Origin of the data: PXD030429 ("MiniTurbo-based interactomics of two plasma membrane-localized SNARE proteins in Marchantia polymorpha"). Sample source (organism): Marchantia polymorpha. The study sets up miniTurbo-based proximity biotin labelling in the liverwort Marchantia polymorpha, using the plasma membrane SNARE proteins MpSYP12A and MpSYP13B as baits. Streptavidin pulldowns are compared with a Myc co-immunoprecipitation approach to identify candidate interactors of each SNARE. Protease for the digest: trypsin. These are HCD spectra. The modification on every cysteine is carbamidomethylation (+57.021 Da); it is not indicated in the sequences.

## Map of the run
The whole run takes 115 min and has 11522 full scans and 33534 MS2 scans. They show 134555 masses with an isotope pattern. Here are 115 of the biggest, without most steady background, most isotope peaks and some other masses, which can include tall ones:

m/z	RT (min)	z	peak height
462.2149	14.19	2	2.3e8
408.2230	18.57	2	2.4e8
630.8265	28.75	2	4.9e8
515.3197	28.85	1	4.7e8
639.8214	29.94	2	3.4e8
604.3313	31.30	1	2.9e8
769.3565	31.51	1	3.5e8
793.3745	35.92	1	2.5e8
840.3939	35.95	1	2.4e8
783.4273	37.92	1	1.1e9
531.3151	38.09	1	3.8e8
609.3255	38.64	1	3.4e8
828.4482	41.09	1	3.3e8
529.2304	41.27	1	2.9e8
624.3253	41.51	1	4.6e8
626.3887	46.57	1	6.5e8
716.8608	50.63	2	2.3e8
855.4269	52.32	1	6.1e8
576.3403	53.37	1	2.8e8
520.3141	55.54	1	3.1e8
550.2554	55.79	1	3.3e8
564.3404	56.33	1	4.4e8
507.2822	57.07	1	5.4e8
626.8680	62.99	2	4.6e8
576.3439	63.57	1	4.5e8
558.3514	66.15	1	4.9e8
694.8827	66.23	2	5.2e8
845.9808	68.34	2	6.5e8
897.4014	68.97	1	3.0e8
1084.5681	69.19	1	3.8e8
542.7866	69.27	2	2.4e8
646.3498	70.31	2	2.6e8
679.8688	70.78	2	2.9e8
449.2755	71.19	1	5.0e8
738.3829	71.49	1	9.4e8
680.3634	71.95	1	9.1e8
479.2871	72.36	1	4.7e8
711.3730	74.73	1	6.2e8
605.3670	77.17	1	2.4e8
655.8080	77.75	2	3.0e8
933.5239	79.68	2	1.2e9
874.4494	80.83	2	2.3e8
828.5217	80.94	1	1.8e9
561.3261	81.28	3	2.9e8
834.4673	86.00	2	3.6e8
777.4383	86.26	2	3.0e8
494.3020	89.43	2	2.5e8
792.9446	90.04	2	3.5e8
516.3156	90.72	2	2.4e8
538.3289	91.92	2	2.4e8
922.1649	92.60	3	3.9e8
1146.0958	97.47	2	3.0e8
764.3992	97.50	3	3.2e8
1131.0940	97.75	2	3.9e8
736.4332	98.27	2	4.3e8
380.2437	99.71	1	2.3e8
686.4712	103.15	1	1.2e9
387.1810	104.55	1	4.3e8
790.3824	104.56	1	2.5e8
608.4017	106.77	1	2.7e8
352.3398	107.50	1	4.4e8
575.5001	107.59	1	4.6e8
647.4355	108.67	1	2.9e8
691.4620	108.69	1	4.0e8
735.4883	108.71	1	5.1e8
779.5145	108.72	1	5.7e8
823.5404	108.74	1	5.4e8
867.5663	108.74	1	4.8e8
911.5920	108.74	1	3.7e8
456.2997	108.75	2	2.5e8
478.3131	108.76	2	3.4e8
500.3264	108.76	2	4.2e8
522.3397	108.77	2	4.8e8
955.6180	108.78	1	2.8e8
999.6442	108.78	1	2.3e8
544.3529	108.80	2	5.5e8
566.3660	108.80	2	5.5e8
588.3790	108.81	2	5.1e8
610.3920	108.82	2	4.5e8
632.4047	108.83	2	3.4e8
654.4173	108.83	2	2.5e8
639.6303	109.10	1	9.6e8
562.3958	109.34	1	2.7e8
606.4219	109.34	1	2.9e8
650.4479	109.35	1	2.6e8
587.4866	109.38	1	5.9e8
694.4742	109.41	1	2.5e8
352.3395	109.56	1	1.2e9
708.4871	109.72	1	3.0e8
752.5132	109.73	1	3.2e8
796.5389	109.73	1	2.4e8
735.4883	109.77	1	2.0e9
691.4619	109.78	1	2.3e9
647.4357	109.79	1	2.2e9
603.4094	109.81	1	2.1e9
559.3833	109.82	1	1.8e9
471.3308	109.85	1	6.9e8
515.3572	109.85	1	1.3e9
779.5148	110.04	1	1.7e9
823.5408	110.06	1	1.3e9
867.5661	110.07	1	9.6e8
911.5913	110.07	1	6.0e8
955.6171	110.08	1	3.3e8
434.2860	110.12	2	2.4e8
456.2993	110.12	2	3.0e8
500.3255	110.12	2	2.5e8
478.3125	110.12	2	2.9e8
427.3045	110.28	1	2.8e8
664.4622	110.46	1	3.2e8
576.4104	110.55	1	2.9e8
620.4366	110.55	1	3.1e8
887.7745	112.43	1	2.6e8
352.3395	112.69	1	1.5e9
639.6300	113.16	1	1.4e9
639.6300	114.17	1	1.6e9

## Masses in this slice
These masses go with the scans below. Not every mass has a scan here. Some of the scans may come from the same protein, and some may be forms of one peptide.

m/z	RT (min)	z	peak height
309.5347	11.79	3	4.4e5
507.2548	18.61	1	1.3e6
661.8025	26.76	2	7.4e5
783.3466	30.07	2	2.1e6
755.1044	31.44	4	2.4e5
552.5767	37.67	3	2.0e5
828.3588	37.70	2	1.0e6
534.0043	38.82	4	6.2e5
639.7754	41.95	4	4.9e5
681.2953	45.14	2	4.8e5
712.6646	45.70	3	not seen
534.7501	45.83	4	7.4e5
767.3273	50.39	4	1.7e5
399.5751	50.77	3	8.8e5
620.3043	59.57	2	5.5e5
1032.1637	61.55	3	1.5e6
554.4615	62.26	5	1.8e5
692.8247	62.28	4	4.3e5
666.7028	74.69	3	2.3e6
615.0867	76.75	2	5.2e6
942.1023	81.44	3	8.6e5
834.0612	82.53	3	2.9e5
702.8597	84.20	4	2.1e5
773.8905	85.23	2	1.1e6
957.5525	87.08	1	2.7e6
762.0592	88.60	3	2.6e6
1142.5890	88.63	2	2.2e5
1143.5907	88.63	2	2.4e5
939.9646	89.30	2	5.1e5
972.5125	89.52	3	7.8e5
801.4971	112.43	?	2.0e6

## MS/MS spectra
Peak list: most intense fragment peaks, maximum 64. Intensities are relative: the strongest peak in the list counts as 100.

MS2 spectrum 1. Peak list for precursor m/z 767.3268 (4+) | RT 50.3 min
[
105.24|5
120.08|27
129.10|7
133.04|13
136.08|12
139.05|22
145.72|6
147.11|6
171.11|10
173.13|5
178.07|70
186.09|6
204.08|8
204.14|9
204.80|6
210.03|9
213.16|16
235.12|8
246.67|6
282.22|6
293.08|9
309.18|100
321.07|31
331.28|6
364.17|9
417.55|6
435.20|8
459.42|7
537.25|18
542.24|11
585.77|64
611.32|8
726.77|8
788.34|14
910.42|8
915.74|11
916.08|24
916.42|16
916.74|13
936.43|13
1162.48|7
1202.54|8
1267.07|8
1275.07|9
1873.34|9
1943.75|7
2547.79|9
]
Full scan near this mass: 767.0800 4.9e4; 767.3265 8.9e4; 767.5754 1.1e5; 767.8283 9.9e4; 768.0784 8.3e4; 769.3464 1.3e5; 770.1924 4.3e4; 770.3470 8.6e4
Proposed peptide: CCPTTNGSSLQDTSDRDPHDCILACGK via the M+1 peak
Est. probability: 0.80
Other candidates: CCPTTN[Deamidated]GSSLQDTSDRDPHDCILACGK - 0.05
Source protein: Uncharacterized protein (Mp_1g08660, A0AAF6AN07)
Annotated peaks (top candidate): y10^2+ (585.77), b2 (321.07), y25^3+ isotope (916.08), y9^2+ (537.25), a1 (133.04), y8 (936.43), y25^3+ (915.74), y3 (364.17), y2 (204.14), a2 (293.08), y4 (435.20), y1-H2O (129.10), y1 (147.11)

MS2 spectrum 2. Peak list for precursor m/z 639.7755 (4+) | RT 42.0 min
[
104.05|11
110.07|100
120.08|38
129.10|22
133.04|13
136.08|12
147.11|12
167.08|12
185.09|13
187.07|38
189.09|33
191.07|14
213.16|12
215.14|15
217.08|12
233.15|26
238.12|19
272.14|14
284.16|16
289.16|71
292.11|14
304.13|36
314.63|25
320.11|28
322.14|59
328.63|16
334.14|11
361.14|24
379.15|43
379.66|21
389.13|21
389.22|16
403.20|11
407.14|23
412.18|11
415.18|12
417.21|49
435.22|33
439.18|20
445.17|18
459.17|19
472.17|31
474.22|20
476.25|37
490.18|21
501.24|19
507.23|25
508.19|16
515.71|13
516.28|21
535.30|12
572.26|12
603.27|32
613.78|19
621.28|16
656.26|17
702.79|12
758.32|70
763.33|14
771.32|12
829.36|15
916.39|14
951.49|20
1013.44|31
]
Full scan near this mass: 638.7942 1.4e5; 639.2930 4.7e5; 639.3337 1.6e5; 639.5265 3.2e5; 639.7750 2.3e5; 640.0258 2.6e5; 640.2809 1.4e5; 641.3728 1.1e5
Proposed peptide: RDCSHTCILTCHPSAPCPDNR via the M+2 peak
Est. probability: 0.99
Source protein: Uncharacterized protein (Mp_1g08660, A0AAF6AN07)
Annotated peaks: H immonium (110.07), y2 (289.16), y6 (758.32), y5-H2O^2+ (322.14), b6^2+ (379.15), y9 (1013.44), y9^2+ (507.23), y6^2+ (379.66), y4 (501.24), b7^2+ (459.17), b10-H2O^2+ (613.78), b5 (656.26), b5^2+ (328.63), internal LT (215.14), y7 (829.36), b2 (272.14), y8 (916.39), b8^2+ (515.71), C(cam) immonium (133.04), internal PS (185.09), b12^2+ (771.32), internal PS-H2O (167.08), b11^2+ (702.79), y7^2+ (415.18), b9^2+ (572.26)

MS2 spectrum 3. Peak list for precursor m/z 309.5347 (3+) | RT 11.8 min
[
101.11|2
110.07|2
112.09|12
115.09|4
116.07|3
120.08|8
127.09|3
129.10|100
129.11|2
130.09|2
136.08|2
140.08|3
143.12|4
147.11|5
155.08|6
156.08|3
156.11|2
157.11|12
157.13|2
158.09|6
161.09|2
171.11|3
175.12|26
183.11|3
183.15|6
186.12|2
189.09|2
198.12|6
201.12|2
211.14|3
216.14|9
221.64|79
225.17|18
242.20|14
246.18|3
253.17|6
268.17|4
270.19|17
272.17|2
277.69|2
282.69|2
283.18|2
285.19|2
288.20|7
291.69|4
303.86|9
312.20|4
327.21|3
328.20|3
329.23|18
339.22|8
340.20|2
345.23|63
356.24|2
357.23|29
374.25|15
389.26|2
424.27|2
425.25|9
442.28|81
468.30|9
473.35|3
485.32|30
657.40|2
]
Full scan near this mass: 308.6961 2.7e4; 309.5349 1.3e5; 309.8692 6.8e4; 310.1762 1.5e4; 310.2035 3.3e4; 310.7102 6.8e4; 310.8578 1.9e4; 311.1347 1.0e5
Proposed peptide: RISKPGLR
Est. probability: 0.99
Source protein: Small ribosomal subunit protein uS8c (rps8, P06362)
Annotated peaks: y4 (442.28), y4^2+ (221.64), y3 (345.23), b4 (485.32), b3 (357.23), y1 (175.12), a3 (329.23), b2 (270.19), a2 (242.20), y1-H2O (157.11), R-NH3 immonium (112.09), b4-NH3 (468.30), internal SK (216.14), y4-NH3 (425.25), p-NH3^3+ (303.86), b3-H2O (339.22), y2 (288.20), internal PG (155.08), internal SK-H2O (198.12), b2-NH3 (253.17), y1-NH3 (158.09), b5^2+ (291.69), internal PGL (268.17), internal GL-CO (143.12), y3-NH3 (328.20), internal GL (171.11), y3-H2O (327.21), internal IS-H2O (183.11), b2-NH3^2+ (127.09), internal IS (201.12), b3-NH3 (340.20), b5-H2O^2+ (282.69), K immonium (101.11), y6 (657.40), y4-H2O (424.27)

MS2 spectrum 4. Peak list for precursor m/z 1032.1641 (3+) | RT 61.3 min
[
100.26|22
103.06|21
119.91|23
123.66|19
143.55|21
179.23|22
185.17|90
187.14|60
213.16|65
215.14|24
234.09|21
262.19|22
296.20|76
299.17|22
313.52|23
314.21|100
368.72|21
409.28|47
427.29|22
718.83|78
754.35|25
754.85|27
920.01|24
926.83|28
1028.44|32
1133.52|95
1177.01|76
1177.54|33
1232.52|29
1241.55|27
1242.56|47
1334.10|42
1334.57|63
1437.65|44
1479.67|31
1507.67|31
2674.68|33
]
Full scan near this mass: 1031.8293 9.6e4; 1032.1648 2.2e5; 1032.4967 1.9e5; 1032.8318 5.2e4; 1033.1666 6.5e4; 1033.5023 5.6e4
Proposed peptide: LVTIGQESPLSTSSADAPGEDEKASSGGSTSK via the M+1 peak
Est. probability: 0.90
Source protein: START domain-containing protein (AXG93_773s1490, A0A176WA50)
Annotated peaks: b3 (314.21), y24^2+ (1133.52), a2 (185.17), y15^2+ (718.83), b3-H2O (296.20), y25^2+ (1177.01), b2 (213.16), internal TI-CO (187.14), b4-H2O (409.28), y28^2+ (1334.10), y22^2+ (1028.44), y16 (1507.67), y16^2+ isotope (754.85), y26^2+ (1241.55), y16^2+ (754.35), internal TI (215.14), b4 (427.29), internal IGQ (299.17)

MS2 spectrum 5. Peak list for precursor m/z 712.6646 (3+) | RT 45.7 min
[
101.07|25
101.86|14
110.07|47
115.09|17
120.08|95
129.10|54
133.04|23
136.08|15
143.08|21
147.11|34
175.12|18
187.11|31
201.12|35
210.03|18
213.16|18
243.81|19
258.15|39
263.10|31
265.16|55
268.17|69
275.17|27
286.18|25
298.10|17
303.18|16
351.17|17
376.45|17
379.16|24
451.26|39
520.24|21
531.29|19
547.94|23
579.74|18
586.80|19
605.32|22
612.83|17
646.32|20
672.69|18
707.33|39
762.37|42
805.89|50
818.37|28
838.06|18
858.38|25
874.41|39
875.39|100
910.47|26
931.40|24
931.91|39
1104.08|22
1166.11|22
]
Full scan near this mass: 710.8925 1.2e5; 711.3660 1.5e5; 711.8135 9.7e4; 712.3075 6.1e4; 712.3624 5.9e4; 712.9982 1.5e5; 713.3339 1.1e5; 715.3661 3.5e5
Proposed peptide: DLCHSGPCPPCRVPVEQK
Est. probability: 0.90
Source protein: Uncharacterized protein (Mp_1g08660, A0AAF6AN07)
Annotated peaks: y1-H2O (129.10), y14^2+ (805.89), H immonium (110.07), y13^2+ (762.37), y2-NH3 (258.15), y15^2+ (874.41), a2 (201.12), y1 (147.11), y2 (275.17), b15-NH3^2+ (858.38), Q immonium (101.07), b16^2+ (931.40), C(cam) immonium (133.04), y10^2+ (605.32)

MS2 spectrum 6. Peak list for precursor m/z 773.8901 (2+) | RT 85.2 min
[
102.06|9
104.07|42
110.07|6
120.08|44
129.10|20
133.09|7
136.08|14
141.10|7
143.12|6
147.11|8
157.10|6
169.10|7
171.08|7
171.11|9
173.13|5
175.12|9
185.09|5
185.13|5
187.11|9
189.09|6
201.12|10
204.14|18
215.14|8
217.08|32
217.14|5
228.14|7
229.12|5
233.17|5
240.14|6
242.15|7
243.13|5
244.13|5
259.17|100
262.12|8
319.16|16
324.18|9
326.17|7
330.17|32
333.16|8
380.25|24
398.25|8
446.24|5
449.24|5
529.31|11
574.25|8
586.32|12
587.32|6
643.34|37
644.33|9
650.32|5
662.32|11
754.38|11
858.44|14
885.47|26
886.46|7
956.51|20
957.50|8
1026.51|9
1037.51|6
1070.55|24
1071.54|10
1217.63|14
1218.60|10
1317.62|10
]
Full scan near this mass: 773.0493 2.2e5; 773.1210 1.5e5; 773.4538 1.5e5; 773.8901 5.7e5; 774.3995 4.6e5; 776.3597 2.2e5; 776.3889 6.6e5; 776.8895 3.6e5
Proposed peptide: TDIFNALEGGPLDGK
Est. probability: 0.99
Source protein: CBS domain-containing protein (Mp_1g08300, A0AAF6AMW5)
Annotated peaks: F immonium (120.08), y7 (643.34), b3 (330.17), b2 (217.08), y9 (885.47), y11 (1070.55), y10 (956.51), y1-H2O (129.10), y2 (204.14), y3 (319.16), y12 (1217.63), y6 (586.32), y5 (529.31), b6 (662.32), y8-H2O (754.38), internal DI-CO (201.12), y2-NH3 (187.11), E immonium (102.06), internal FNA (333.16), internal FN (262.12), internal LE-CO (215.14), y1 (147.11), b5-NH3 (574.25), internal PLD (326.17), a2 (189.09), internal DI (229.12), internal LE (243.13), internal IFNA (446.24), internal AL (185.13)

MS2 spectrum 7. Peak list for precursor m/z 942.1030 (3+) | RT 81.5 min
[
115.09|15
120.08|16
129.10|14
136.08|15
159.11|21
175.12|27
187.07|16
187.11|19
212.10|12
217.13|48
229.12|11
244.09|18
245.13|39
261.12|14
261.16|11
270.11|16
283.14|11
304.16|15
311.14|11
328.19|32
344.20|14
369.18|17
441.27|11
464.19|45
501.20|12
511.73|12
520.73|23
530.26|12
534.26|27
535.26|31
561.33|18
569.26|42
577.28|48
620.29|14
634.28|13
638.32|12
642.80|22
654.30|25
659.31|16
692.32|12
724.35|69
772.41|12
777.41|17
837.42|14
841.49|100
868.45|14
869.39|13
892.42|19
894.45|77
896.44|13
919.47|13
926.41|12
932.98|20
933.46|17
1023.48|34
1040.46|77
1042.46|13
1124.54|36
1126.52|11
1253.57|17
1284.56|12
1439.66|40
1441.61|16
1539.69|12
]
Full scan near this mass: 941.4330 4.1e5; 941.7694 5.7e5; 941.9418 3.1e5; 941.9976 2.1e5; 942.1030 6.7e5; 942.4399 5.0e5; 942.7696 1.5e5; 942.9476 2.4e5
Proposed peptide: SVACHVSQGNPFVGEETEGLFLCER via the M+2 peak
Est. probability: 0.99
Source protein: Uncharacterized protein (Mp_1g08660, A0AAF6AN07)
Annotated peaks: y7 (894.45), b10 (1040.46), y5 (724.35), internal PF-CO (217.13), y4 (577.28), y3 (464.19), b11^2+ (569.26), y12 (1439.66), internal PF (245.13), y9 (1124.54), y8 (1023.48), y1 (175.12), b6 (654.30), b10^2+ (520.73), b12^2+ (642.80), a2 (159.11), b2 (187.11), y10 (1253.57), F immonium (120.08), internal GE (187.07), y2 (304.16), internal PFV (344.20), y6 (837.42), b12-NH3^2+ (634.28), b8 (869.39), internal PFVGE (530.26), b9 (926.41), internal NP (212.10), b13^2+ (692.32), b10-H2O^2+ (511.73), b12 (1284.56), internal LF (261.16)

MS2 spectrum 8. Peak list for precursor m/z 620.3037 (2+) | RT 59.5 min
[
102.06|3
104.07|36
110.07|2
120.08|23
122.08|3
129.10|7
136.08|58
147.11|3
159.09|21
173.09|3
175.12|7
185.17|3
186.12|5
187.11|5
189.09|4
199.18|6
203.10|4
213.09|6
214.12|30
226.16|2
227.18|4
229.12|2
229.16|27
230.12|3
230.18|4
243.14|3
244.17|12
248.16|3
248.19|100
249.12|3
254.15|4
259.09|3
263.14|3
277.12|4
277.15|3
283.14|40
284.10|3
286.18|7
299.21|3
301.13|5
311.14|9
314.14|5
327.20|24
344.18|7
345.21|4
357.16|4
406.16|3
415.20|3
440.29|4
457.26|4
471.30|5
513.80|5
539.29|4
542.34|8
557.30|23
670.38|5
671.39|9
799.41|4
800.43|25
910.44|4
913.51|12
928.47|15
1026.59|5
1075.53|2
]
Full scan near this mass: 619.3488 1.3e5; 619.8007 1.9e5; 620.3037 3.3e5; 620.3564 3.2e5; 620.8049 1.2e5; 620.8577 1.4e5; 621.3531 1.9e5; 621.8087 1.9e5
Proposed peptide: YFEEIPDTPK via the M+1 peak
Est. probability: 0.99
Source protein: START domain-containing protein (AXG93_773s1490, A0A176WA50)
Annotated peaks: Y immonium (136.08), a2 (283.14), y3-H2O (327.20), y5 (557.30), F immonium (120.08), y8 (928.47), y2 (244.17), b2 (311.14), y6 isotope (671.39), y1-H2O (129.10), internal PDT (314.14), y6 (670.38), y3 (345.21), y5-H2O (539.29), y1 (147.11), E immonium (102.06), internal FEE (406.16), y9 (1075.53), y2-H2O (226.16)

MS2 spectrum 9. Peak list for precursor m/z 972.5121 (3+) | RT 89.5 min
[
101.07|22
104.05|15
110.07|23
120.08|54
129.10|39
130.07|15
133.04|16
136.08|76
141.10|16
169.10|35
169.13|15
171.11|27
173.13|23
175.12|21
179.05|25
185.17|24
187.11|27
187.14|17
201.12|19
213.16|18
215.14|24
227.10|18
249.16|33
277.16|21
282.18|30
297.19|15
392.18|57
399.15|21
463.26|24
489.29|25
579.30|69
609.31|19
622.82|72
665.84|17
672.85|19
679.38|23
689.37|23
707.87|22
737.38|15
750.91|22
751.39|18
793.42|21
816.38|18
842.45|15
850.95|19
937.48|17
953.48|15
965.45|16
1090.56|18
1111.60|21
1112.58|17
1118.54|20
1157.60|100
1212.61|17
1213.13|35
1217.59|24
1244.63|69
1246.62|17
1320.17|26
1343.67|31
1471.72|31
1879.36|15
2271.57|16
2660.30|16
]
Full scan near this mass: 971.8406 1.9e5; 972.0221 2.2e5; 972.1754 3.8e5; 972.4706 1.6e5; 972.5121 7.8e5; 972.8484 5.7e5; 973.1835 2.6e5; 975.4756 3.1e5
Proposed peptide: LYDVSDPAKEVLLGAVSPEEIAEWRK via the M+1 peak
Est. probability: 0.90
Source protein: START domain-containing protein (AXG93_773s1490, A0A176WA50)
Annotated peaks: y9 (1157.60), Y immonium (136.08), y10^2+ (622.82), y9^2+ (579.30), y10 (1244.63), b3 (392.18), y1-H2O (129.10), internal PA (169.10), a2 (249.16), internal LG (171.11), internal VS (187.11), y3 (489.29), b11 (1217.59), internal VL-CO (185.17), y5 (689.37), b14^2+ (750.91), y12^2+ (707.87), b2 (277.16), y20^2+ (1111.60), b10 (1118.54), b11^2+ (609.31), internal VL (213.16), internal PE (227.10), b12^2+ (665.84), internal PA-CO (141.10), internal PAK (297.19)

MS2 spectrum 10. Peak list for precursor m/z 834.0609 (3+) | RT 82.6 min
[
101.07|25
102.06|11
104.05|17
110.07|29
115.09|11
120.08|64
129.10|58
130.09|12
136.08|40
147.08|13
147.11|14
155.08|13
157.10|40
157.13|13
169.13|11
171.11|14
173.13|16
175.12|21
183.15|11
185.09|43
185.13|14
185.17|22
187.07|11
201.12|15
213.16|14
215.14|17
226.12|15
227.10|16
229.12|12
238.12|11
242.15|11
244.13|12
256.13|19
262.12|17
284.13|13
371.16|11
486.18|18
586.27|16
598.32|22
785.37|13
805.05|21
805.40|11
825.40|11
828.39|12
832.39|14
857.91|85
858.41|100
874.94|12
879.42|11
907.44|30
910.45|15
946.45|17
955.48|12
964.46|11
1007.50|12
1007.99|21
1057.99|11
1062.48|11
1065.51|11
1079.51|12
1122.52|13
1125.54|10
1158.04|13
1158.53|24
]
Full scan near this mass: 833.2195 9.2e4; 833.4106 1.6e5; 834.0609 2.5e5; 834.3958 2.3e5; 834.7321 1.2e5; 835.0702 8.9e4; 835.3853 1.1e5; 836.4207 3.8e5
Proposed peptide: SPADDSLVPQNGEKDDWERLLD via the M+1 peak
Est. probability: 0.90
Source protein: Uncharacterized protein (Mp_1g08660, A0AAF6AN07)
Annotated peaks: y14^2+ isotope (858.41), y14^2+ (857.91), b2 (185.09), a2 (157.10), y15^2+ (907.44), Q immonium (101.07), y20^2+ isotope (1158.53), b3 (256.13), b5 (486.18), y7 (946.45), y19^2+ (1122.52), internal PAD (284.13), y20^2+ (1158.04), b8 (785.37), y17^2+ (1007.50), y16-NH3^2+ (955.48), y2-H2O (229.12), E immonium (102.06), b4 (371.16), b3-H2O (238.12)

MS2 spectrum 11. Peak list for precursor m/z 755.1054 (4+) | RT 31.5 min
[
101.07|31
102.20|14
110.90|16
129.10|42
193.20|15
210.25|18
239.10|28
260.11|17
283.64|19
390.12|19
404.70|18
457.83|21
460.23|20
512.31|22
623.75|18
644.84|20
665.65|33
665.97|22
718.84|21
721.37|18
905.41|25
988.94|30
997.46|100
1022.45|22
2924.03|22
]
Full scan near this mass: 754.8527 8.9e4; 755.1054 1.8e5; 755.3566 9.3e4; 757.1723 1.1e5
Proposed peptide: LKGCYVSSQPSGTSQASTKEGESSAQGER via the M+1 peak
Est. probability: 0.60
Other candidates: anything else - 0.40
Source protein: Uncharacterized protein (Mp_1g08660, A0AAF6AN07), if the peptide is right
Annotated peaks: y20^2+ (997.46), Q immonium (101.07), y20-NH3^2+ (988.94), y18^2+ (905.41), y14^2+ (718.84), b6 (721.37), b7^2+ (404.70)

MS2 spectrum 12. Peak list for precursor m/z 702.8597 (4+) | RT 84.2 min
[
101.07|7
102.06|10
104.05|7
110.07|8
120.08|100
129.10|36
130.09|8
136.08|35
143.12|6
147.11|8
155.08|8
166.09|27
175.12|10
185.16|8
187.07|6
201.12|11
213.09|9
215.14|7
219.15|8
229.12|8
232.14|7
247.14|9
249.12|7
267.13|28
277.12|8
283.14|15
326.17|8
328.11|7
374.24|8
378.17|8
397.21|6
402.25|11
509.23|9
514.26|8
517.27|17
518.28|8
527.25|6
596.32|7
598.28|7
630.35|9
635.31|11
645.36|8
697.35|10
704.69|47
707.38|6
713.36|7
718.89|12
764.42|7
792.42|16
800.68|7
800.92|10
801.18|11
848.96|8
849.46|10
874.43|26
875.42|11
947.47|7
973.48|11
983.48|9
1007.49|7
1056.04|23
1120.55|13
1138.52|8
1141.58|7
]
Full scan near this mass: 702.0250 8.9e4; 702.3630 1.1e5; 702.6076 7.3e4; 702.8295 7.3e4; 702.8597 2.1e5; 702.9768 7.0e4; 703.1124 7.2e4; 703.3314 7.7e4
Proposed peptide: SGGPLDAVPDDSLFFVDKSKDVTIER via the M+1 peak
Est. probability: 0.90
Source protein: Ribosome biogenesis protein NOP53 (AXG93_773s1420, A0A176WBZ1)
Annotated peaks: F immonium (120.08), y18^2+ (1056.04), y13^2+ (792.42), y12^2+ (718.89), y14^2+ isotope (849.46), y1 (175.12), b8 (697.35), E immonium (102.06), b6-H2O (509.23), y14^2+ (848.96), internal PLD (326.17), y4 (518.28), y11^2+ (645.36), y17^2+ (1007.49), internal PDD (328.11), b7 (598.28), internal PLDA (397.21), b6 (527.25)

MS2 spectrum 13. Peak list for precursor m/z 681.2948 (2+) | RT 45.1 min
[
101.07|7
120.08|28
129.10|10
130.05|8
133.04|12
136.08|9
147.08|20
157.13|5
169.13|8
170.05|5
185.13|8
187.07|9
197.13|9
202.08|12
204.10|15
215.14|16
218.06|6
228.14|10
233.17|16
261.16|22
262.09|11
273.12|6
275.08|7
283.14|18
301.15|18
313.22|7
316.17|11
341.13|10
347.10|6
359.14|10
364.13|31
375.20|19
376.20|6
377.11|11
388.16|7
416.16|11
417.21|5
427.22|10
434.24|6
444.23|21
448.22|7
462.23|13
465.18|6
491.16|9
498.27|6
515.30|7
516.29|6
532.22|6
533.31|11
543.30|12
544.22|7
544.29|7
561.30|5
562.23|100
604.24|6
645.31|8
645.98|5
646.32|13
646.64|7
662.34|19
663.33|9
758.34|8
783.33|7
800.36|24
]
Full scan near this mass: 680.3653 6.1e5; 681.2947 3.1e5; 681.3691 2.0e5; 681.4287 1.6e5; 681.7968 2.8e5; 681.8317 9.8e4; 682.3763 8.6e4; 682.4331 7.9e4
Proposed peptide: INCTDPVPTCGQ
Est. probability: 0.99
Source protein: Uncharacterized protein (Mp_1g08660, A0AAF6AN07)
Annotated peaks: y5 (562.23), y3 (364.13), b7 (800.36), y1 (147.08), y2 (204.10), C(cam) immonium (133.04), internal CTD (377.11), internal PTCG (416.16), internal PTC-H2O (341.13), internal PTC (359.14), b2 (228.14), internal NCTD (491.16), y2-NH3 (187.07), y7 (758.34), y1-NH3 (130.05), b3 (388.16), b7-NH3 (783.33), y5-H2O (544.22), Q immonium (101.07), y3-NH3 (347.10), b5 (604.24), y4 (465.18)

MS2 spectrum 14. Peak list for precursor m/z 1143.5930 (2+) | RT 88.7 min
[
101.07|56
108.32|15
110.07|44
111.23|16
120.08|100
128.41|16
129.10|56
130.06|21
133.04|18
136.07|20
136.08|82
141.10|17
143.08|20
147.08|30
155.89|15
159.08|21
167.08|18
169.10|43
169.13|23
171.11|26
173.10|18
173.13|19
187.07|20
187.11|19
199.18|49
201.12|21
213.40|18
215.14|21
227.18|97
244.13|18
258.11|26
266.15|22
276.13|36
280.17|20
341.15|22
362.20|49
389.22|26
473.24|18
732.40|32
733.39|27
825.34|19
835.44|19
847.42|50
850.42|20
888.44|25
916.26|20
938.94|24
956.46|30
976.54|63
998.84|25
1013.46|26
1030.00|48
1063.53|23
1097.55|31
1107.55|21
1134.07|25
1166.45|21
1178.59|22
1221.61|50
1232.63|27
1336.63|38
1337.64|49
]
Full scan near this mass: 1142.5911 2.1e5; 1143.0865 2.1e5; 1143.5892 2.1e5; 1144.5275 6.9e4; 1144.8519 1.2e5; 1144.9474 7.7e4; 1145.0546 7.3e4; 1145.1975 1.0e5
Proposed peptide: ILFQEGFIDNFIDNKQNTK via the M+2 peak
Est. probability: 0.80
Other candidates: anything else - 0.20
Source protein: Small ribosomal subunit protein uS8c (rps8, P06362), if the peptide is right
Annotated peaks: F immonium (120.08), b2 (227.18), Q immonium (101.07), y1-H2O (129.10), y10 (1221.61), y7 (847.42), y11 isotope (1337.64), y3 (362.20), a2 (199.18), y11 (1336.63), y6 (732.40), internal LFQ (389.22), p-NH3^2+ (1134.07), b9 (1063.53), b7 (835.44), y4-NH3 (473.24)

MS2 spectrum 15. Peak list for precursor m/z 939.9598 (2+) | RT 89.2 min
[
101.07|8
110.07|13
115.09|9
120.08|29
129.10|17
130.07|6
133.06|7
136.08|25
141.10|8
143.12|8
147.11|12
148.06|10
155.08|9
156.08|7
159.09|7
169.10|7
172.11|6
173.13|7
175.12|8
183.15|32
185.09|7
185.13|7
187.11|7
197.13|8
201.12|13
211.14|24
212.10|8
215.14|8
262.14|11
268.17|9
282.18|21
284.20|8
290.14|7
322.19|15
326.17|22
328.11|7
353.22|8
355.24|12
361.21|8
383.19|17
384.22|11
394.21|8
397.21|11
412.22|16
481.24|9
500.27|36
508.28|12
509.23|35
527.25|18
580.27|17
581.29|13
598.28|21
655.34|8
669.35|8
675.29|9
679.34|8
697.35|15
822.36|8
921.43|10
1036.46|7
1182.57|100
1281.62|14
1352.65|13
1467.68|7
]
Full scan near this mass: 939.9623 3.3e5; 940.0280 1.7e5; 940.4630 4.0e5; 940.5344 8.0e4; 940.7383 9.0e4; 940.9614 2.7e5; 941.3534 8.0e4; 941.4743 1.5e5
Proposed peptide: SGGPLDAVPDDSLFFVDK
Est. probability: 0.99
Source protein: Ribosome biogenesis protein NOP53 (AXG93_773s1420, A0A176WBZ1)
Annotated peaks: y10 (1182.57), b6-H2O (509.23), internal PL-CO (183.15), F immonium (120.08), internal PL (211.14), internal PLD (326.17), b7 (598.28), b6 (527.25), b7-H2O (580.27), y1-H2O (129.10), internal GPLD (383.19), b5 (412.22), b8 (697.35), y11 (1281.62), internal SL (201.12), y12 (1352.65), y1 (147.11), y4 (508.28), a5 (384.22), y2 (262.14), internal PLDA (397.21), internal GP (155.08), internal GPL (268.17), b5-H2O (394.21), internal GGP (212.10), b8-H2O (679.34), internal VP (197.13), y5 (655.34), y3 (361.21), a8 (669.35), internal PDD (328.11), internal SL-CO (173.13), y13 (1467.68)

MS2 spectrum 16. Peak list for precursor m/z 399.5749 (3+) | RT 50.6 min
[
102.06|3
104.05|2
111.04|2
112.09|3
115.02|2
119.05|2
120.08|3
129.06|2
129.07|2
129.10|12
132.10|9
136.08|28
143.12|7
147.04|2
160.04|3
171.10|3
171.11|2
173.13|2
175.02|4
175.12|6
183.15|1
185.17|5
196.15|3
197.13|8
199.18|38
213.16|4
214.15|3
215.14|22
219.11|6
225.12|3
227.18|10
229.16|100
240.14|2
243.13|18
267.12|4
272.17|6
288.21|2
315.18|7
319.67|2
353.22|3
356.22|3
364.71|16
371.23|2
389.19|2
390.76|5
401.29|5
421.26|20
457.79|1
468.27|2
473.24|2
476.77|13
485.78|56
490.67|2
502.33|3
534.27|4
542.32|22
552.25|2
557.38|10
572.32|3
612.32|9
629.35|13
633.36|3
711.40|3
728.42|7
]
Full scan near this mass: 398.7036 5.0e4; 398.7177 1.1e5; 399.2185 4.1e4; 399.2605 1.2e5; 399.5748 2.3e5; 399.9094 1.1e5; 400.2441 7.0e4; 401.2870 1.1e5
Proposed peptide: LLELVGSGRPR
Est. probability: 0.99
Source protein: Uncharacterized protein (Mp_1g08660, A0AAF6AN07)
Annotated peaks: y9^2+ (485.78), a2 (199.18), y10^2+ (542.32), internal LE-CO (215.14), y8^2+ (421.26), internal LE (243.13), y7^2+ (364.71), y6 (629.35), y9-H2O^2+ (476.77), b2 (227.18), y6-NH3 (612.32), y6^2+ (315.18), y7 (728.42), y1 (175.12), y2 (272.17), internal LV-CO (185.17), internal LV (213.16), internal LE-H2O (225.12), b3 (356.22), R-NH3 immonium (112.09), y5 (572.32), y7-NH3 (711.40), E immonium (102.06), y4-NH3 (468.27)

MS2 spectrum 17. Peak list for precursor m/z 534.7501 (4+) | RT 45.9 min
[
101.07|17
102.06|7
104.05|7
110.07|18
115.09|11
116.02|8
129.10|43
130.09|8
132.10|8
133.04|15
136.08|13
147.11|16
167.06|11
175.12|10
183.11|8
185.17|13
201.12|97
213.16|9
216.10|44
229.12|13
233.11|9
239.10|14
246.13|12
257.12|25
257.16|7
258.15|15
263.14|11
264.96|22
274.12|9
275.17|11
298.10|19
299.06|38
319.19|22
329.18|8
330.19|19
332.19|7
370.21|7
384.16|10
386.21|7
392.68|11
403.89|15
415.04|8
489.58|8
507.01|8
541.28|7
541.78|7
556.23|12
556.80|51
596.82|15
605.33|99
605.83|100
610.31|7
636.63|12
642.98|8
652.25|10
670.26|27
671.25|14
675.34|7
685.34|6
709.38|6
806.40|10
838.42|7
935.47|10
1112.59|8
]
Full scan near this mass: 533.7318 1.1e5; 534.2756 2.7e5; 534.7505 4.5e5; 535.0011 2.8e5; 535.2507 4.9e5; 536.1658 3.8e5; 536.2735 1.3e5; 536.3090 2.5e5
The same neutral mass as scan 5, at another charge and at about the same time. Shared peaks include that scan's y1, y2 and y10^2+.
Proposed peptide: DLCHSGPCPPCRVPVEQK
Est. probability: 0.90
Source protein: Uncharacterized protein (Mp_1g08660, A0AAF6AN07)
Annotated peaks: y10^2+ isotope (605.83), y10^2+ (605.33), a2 (201.12), y9^2+ (556.80), y1-H2O (129.10), b6 (670.26), H immonium (110.07), Q immonium (101.07), y1 (147.11), y10^3+ (403.89), C(cam) immonium (133.04), y10-NH3^2+ (596.82), y2-NH3 (258.15), b2 (229.12), y16^3+ (636.63), y2 (275.17), b6-H2O (652.25), b7^2+ (384.16), y1-NH3 (130.09), y12^3+ (489.58), y9 (1112.59), y2-H2O (257.16), E immonium (102.06), y3-H2O (386.21), y11^2+ (685.34), internal PCRVPV (709.38)

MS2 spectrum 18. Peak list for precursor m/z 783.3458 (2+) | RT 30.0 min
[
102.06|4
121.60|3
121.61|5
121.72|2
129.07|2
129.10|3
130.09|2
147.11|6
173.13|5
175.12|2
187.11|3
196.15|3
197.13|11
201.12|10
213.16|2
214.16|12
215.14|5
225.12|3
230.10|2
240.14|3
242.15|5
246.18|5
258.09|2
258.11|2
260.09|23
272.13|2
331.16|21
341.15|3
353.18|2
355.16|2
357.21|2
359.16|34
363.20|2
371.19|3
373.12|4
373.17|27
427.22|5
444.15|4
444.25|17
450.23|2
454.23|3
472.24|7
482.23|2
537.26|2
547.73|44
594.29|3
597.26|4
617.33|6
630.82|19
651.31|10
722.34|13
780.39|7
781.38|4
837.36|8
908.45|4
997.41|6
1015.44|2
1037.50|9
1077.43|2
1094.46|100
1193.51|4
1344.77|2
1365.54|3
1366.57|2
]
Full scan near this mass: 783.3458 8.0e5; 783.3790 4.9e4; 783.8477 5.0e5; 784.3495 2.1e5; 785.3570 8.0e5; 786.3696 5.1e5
Proposed peptide: ISGDVPCDAGGSSTSR
Est. probability: 0.99
Source protein: Uncharacterized protein (Mp_1g08660, A0AAF6AN07)
Annotated peaks: y11 (1094.46), y11^2+ (547.73), internal SGDV (359.16), b4 (373.17), internal SGD (260.09), a5 (444.25), y8 (722.34), internal VP (197.13), b2 (201.12), y7 (651.31), b5 (472.24), y10 (997.41), a2 (173.13), internal PCD (373.12), y12^2+ (597.26), internal PCDA (444.15), b5-H2O (454.23), b3-H2O (240.14), y6 (594.29), internal AG (129.07), internal GDV (272.13), y4 (450.23), internal PC (258.09), internal PC-CO (230.10), y11-NH3 (1077.43), y5 (537.26), y1 (175.12), y3 (363.20), b4-H2O (355.16)

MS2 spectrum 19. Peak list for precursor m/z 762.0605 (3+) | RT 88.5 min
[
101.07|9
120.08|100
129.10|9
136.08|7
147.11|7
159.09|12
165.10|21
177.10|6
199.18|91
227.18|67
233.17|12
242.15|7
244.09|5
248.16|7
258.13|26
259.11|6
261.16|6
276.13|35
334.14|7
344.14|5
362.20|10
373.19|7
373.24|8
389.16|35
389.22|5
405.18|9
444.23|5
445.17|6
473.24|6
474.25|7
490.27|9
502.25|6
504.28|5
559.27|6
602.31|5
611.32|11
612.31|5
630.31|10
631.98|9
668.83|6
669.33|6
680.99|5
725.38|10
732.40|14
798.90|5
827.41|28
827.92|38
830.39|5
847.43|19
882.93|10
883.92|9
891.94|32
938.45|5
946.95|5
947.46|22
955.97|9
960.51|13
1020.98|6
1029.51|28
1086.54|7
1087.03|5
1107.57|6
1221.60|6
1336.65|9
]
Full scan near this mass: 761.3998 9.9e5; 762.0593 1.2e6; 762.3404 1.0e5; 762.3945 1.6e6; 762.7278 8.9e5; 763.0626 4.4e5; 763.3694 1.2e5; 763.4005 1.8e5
Proposed peptide: ILFQEGFIDNFIDNKQNTK
Est. probability: 0.99
Source protein: Small ribosomal subunit protein uS8c (rps8, P06362)
Annotated peaks: F immonium (120.08), a2 (199.18), b2 (227.18), y14^2+ isotope (827.92), internal FQ (276.13), y15^2+ (891.94), y14^2+ (827.41), y17^2+ (1029.51), y16-NH3^2+ (947.46), y7 (847.43), y6 (732.40), y8 (960.51), internal LF-CO (233.17), y10^2+ (611.32), y3 (362.20), y12^2+ (725.38), y15-H2O^2+ (882.93), Q immonium (101.07), internal FQE (405.18), y16^2+ (955.97), y11 (1336.65), y4 (490.27), y1-H2O (129.10), y1 (147.11), internal EGF (334.14), y2 (248.16), y11^2+ isotope (669.33), y11^2+ (668.83), internal LF (261.16), y9 (1107.57), y4-NH3 (473.24), y17-NH3^2+ (1020.98), internal LFQ (389.22), y13^2+ (798.90), y16-H2O^2+ (946.95), y7-NH3 (830.39), y10-H2O^2+ (602.31)

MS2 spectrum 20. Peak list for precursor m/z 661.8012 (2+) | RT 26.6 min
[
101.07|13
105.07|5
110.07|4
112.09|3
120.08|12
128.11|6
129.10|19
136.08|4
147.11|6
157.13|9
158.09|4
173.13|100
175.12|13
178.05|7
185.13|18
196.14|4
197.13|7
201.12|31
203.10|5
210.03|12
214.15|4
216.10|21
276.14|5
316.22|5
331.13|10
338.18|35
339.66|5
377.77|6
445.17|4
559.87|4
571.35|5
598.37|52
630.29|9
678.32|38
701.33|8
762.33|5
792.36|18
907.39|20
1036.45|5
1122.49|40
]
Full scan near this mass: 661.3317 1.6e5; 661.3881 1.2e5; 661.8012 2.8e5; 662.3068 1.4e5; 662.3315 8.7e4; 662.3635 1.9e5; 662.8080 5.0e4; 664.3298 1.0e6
Proposed peptide: TVSQDNPQDYR
Est. probability: 0.99
Source protein: Uncharacterized protein (Mp_1g08660, A0AAF6AN07)
Annotated peaks: a2 (173.13), y9 (1122.49), y5 (678.32), y2 (338.18), b2 (201.12), internal SQ (216.10), y7 (907.39), y6 (792.36), Q immonium (101.07), y1 (175.12), internal SQD (331.13), y5^2+ (339.66), y1-NH3 (158.09), Y immonium (136.08), internal SQDN (445.17), R-NH3 immonium (112.09)

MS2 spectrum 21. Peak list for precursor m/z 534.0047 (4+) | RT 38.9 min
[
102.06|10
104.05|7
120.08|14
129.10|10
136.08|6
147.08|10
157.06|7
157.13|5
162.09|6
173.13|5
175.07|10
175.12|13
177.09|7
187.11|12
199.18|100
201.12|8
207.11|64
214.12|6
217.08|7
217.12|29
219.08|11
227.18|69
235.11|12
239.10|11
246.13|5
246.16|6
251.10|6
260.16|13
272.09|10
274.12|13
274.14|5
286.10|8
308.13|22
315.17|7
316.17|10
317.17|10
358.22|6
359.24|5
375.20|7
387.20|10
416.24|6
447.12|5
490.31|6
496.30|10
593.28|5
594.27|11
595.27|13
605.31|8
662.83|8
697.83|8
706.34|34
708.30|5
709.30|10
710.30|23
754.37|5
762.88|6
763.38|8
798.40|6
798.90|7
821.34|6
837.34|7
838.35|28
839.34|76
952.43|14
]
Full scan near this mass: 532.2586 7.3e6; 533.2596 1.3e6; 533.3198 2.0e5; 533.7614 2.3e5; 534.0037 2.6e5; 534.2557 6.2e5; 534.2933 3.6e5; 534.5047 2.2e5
Proposed peptide: SFSSEALSDNDNNQKHLAR
Est. probability: 0.99
Source protein: START domain-containing protein (AXG93_773s1490, A0A176WA50)
Annotated peaks: a2 (207.11), y12^2+ (706.34), F immonium (120.08), y1 (175.12), b2 (235.11), y4 (496.30), E immonium (102.06), y10^2+ (605.31), y12-NH3^2+ (697.83), y11^2+ (662.83), y13^2+ isotope (763.38), y14^2+ isotope (798.90), y14^2+ (798.40), y13^2+ (762.88), y2 (246.16), y13-NH3^2+ (754.37), y3 (359.24)

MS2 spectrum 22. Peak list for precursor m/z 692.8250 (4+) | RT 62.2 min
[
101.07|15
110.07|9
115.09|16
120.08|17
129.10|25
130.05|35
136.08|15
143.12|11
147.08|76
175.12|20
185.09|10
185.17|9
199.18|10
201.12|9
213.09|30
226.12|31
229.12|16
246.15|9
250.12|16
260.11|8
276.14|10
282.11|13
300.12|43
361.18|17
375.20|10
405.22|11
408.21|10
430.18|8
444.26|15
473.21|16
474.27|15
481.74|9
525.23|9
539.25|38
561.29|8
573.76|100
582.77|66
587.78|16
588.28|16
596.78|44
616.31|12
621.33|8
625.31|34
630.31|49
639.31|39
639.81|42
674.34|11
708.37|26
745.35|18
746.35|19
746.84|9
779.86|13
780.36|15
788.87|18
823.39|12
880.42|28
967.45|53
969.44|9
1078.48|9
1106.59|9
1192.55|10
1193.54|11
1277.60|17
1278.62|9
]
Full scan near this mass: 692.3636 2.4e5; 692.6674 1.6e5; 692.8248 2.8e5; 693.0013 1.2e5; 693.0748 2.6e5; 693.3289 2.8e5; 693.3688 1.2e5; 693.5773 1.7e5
Proposed peptide: RHVGGHGGGFDSIPDSPQSGDSFIGER
Est. probability: 0.99
Source protein: Uncharacterized protein (Mp_1g08660, A0AAF6AN07)
Annotated peaks: b12-H2O^2+ (573.76), b12^2+ (582.77), y9 (967.45), b19^3+ (630.31), y11^2+ (596.78), internal PDS (300.12), b13^2+ isotope (639.81), b13^2+ (639.31), b11^2+ (539.25), internal PQ (226.12), internal PD (213.09), y8 (880.42), y6 (708.37), y1 (175.12), y14^2+ (746.35), b15^2+ (745.35), b16^2+ (788.87), b13 (1277.60), F immonium (120.08), y3 (361.18), y11-NH3^2+ (588.28), y4-NH3^2+ (229.12), y11-H2O^2+ (587.78), y4 (474.27), b16-NH3^2+ (780.36), Q immonium (101.07), b16-H2O^2+ (779.86), internal PDS-H2O (282.11), y7 (823.39), internal SFIG (405.22), internal SP (185.09), b9^2+ (408.21), y11 (1192.55), b10^2+ (481.74), internal PDSPQ (525.23), internal SI (201.12), H immonium (110.07), y10-NH3 (1078.48), y5 (621.33)

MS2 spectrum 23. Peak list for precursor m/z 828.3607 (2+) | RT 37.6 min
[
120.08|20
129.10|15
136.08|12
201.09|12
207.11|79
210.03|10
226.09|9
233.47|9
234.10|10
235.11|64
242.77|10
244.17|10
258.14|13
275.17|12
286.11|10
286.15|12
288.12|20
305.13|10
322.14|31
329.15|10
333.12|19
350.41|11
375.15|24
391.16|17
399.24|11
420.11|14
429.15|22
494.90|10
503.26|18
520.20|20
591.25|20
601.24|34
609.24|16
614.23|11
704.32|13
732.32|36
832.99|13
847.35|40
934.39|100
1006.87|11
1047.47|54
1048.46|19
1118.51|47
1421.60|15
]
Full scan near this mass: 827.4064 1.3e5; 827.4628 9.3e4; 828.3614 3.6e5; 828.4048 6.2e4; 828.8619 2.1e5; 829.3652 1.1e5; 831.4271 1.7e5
Proposed peptide: SFSSEALSDNDNNQK
Est. probability: 0.99
Source protein: START domain-containing protein (AXG93_773s1490, A0A176WA50)
Annotated peaks: y8 (934.39), a2 (207.11), b2 (235.11), y9 (1047.47), y10 (1118.51), y7 (847.35), y6 (732.32), b3 (322.14), internal SSEA (375.15), b5-H2O (520.20), b6-H2O (591.25), internal SEA (288.12), F immonium (120.08), y4 (503.26), b4-H2O (391.16), b6 (609.24), y13 (1421.60), y1-H2O (129.10), y2-NH3 (258.14), b7-H2O (704.32), y2 (275.17)

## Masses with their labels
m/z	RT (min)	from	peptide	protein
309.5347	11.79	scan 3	RISKPGLR	rps8
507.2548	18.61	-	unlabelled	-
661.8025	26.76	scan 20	TVSQDNPQDYR	Uncharacterized protein (A0AAF6AN07)
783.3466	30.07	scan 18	ISGDVPCDAGGSSTSR	Uncharacterized protein (A0AAF6AN07)
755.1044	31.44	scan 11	LKGCYVSSQPSGTSQASTKEGESSAQGER via the M+1 peak (uncertain)	Uncharacterized protein (A0AAF6AN07), if the peptide is right
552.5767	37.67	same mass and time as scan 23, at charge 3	SFSSEALSDNDNNQK	START domain-containing protein (A0A176WA50)
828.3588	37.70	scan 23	SFSSEALSDNDNNQK	START domain-containing protein (A0A176WA50)
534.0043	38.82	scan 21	SFSSEALSDNDNNQKHLAR	START domain-containing protein (A0A176WA50)
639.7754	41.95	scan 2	RDCSHTCILTCHPSAPCPDNR via the M+2 peak	Uncharacterized protein (A0AAF6AN07)
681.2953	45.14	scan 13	INCTDPVPTCGQ	Uncharacterized protein (A0AAF6AN07)
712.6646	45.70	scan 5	DLCHSGPCPPCRVPVEQK	Uncharacterized protein (A0AAF6AN07)
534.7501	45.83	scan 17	DLCHSGPCPPCRVPVEQK	Uncharacterized protein (A0AAF6AN07)
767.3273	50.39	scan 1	CCPTTNGSSLQDTSDRDPHDCILACGK via the M+1 peak (uncertain)	Uncharacterized protein (A0AAF6AN07)
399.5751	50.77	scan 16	LLELVGSGRPR	Uncharacterized protein (A0AAF6AN07)
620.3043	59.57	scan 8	YFEEIPDTPK via the M+1 peak	START domain-containing protein (A0A176WA50)
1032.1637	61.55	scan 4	LVTIGQESPLSTSSADAPGEDEKASSGGSTSK via the M+1 peak	START domain-containing protein (A0A176WA50)
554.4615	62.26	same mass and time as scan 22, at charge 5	RHVGGHGGGFDSIPDSPQSGDSFIGER	Uncharacterized protein (A0AAF6AN07)
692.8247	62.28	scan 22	RHVGGHGGGFDSIPDSPQSGDSFIGER	Uncharacterized protein (A0AAF6AN07)
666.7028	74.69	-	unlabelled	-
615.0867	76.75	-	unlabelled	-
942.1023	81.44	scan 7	SVACHVSQGNPFVGEETEGLFLCER via the M+2 peak	Uncharacterized protein (A0AAF6AN07)
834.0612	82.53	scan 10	SPADDSLVPQNGEKDDWERLLD via the M+1 peak	Uncharacterized protein (A0AAF6AN07)
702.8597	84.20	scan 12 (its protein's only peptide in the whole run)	SGGPLDAVPDDSLFFVDKSKDVTIER via the M+1 peak	Ribosome biogenesis protein NOP53 (A0A176WBZ1) (rests on one peptide)
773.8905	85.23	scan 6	TDIFNALEGGPLDGK	CBS domain-containing protein (A0AAF6AMW5)
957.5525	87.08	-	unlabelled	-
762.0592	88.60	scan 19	ILFQEGFIDNFIDNKQNTK	rps8
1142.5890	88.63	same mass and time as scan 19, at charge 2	ILFQEGFIDNFIDNKQNTK	rps8
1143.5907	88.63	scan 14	ILFQEGFIDNFIDNKQNTK via the M+2 peak (uncertain)	rps8, if the peptide is right
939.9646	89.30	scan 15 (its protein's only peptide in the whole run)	SGGPLDAVPDDSLFFVDK	Ribosome biogenesis protein NOP53 (A0A176WBZ1) (rests on one peptide)
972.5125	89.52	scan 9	LYDVSDPAKEVLLGAVSPEEIAEWRK via the M+1 peak	START domain-containing protein (A0A176WA50)
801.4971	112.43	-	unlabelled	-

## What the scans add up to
- Scans 1, 2, 5, 7, 10, 13, 16, 17, 18, 20 and 22: 10 peptides of Uncharacterized protein (Mp_1g08660, A0AAF6AN07). These scans cover residues 78-104, 127-137, 668-690, 705-722, 731-755, 772-798, 953-973, 987-1002 and 1396-1417 of its 1417 residues. Scan 11 may belong here too.
- Scans 3 and 19: 2 peptides of Small ribosomal subunit protein uS8c (rps8, P06362). These scans cover residues 38-56 and 79-86 of its 132 residues. Scan 14 may belong here too.
- Scans 4, 8, 9, 21 and 23: 5 peptides of START domain-containing protein (AXG93_773s1490, A0A176WA50). These scans cover residues 111-136, 162-180, 199-230 and 242-251 of its 716 residues.
- Scans 12 and 15: 2 peptides of Ribosome biogenesis protein NOP53 (AXG93_773s1420, A0A176WBZ1). These scans cover residues 37-62 of its 431 residues.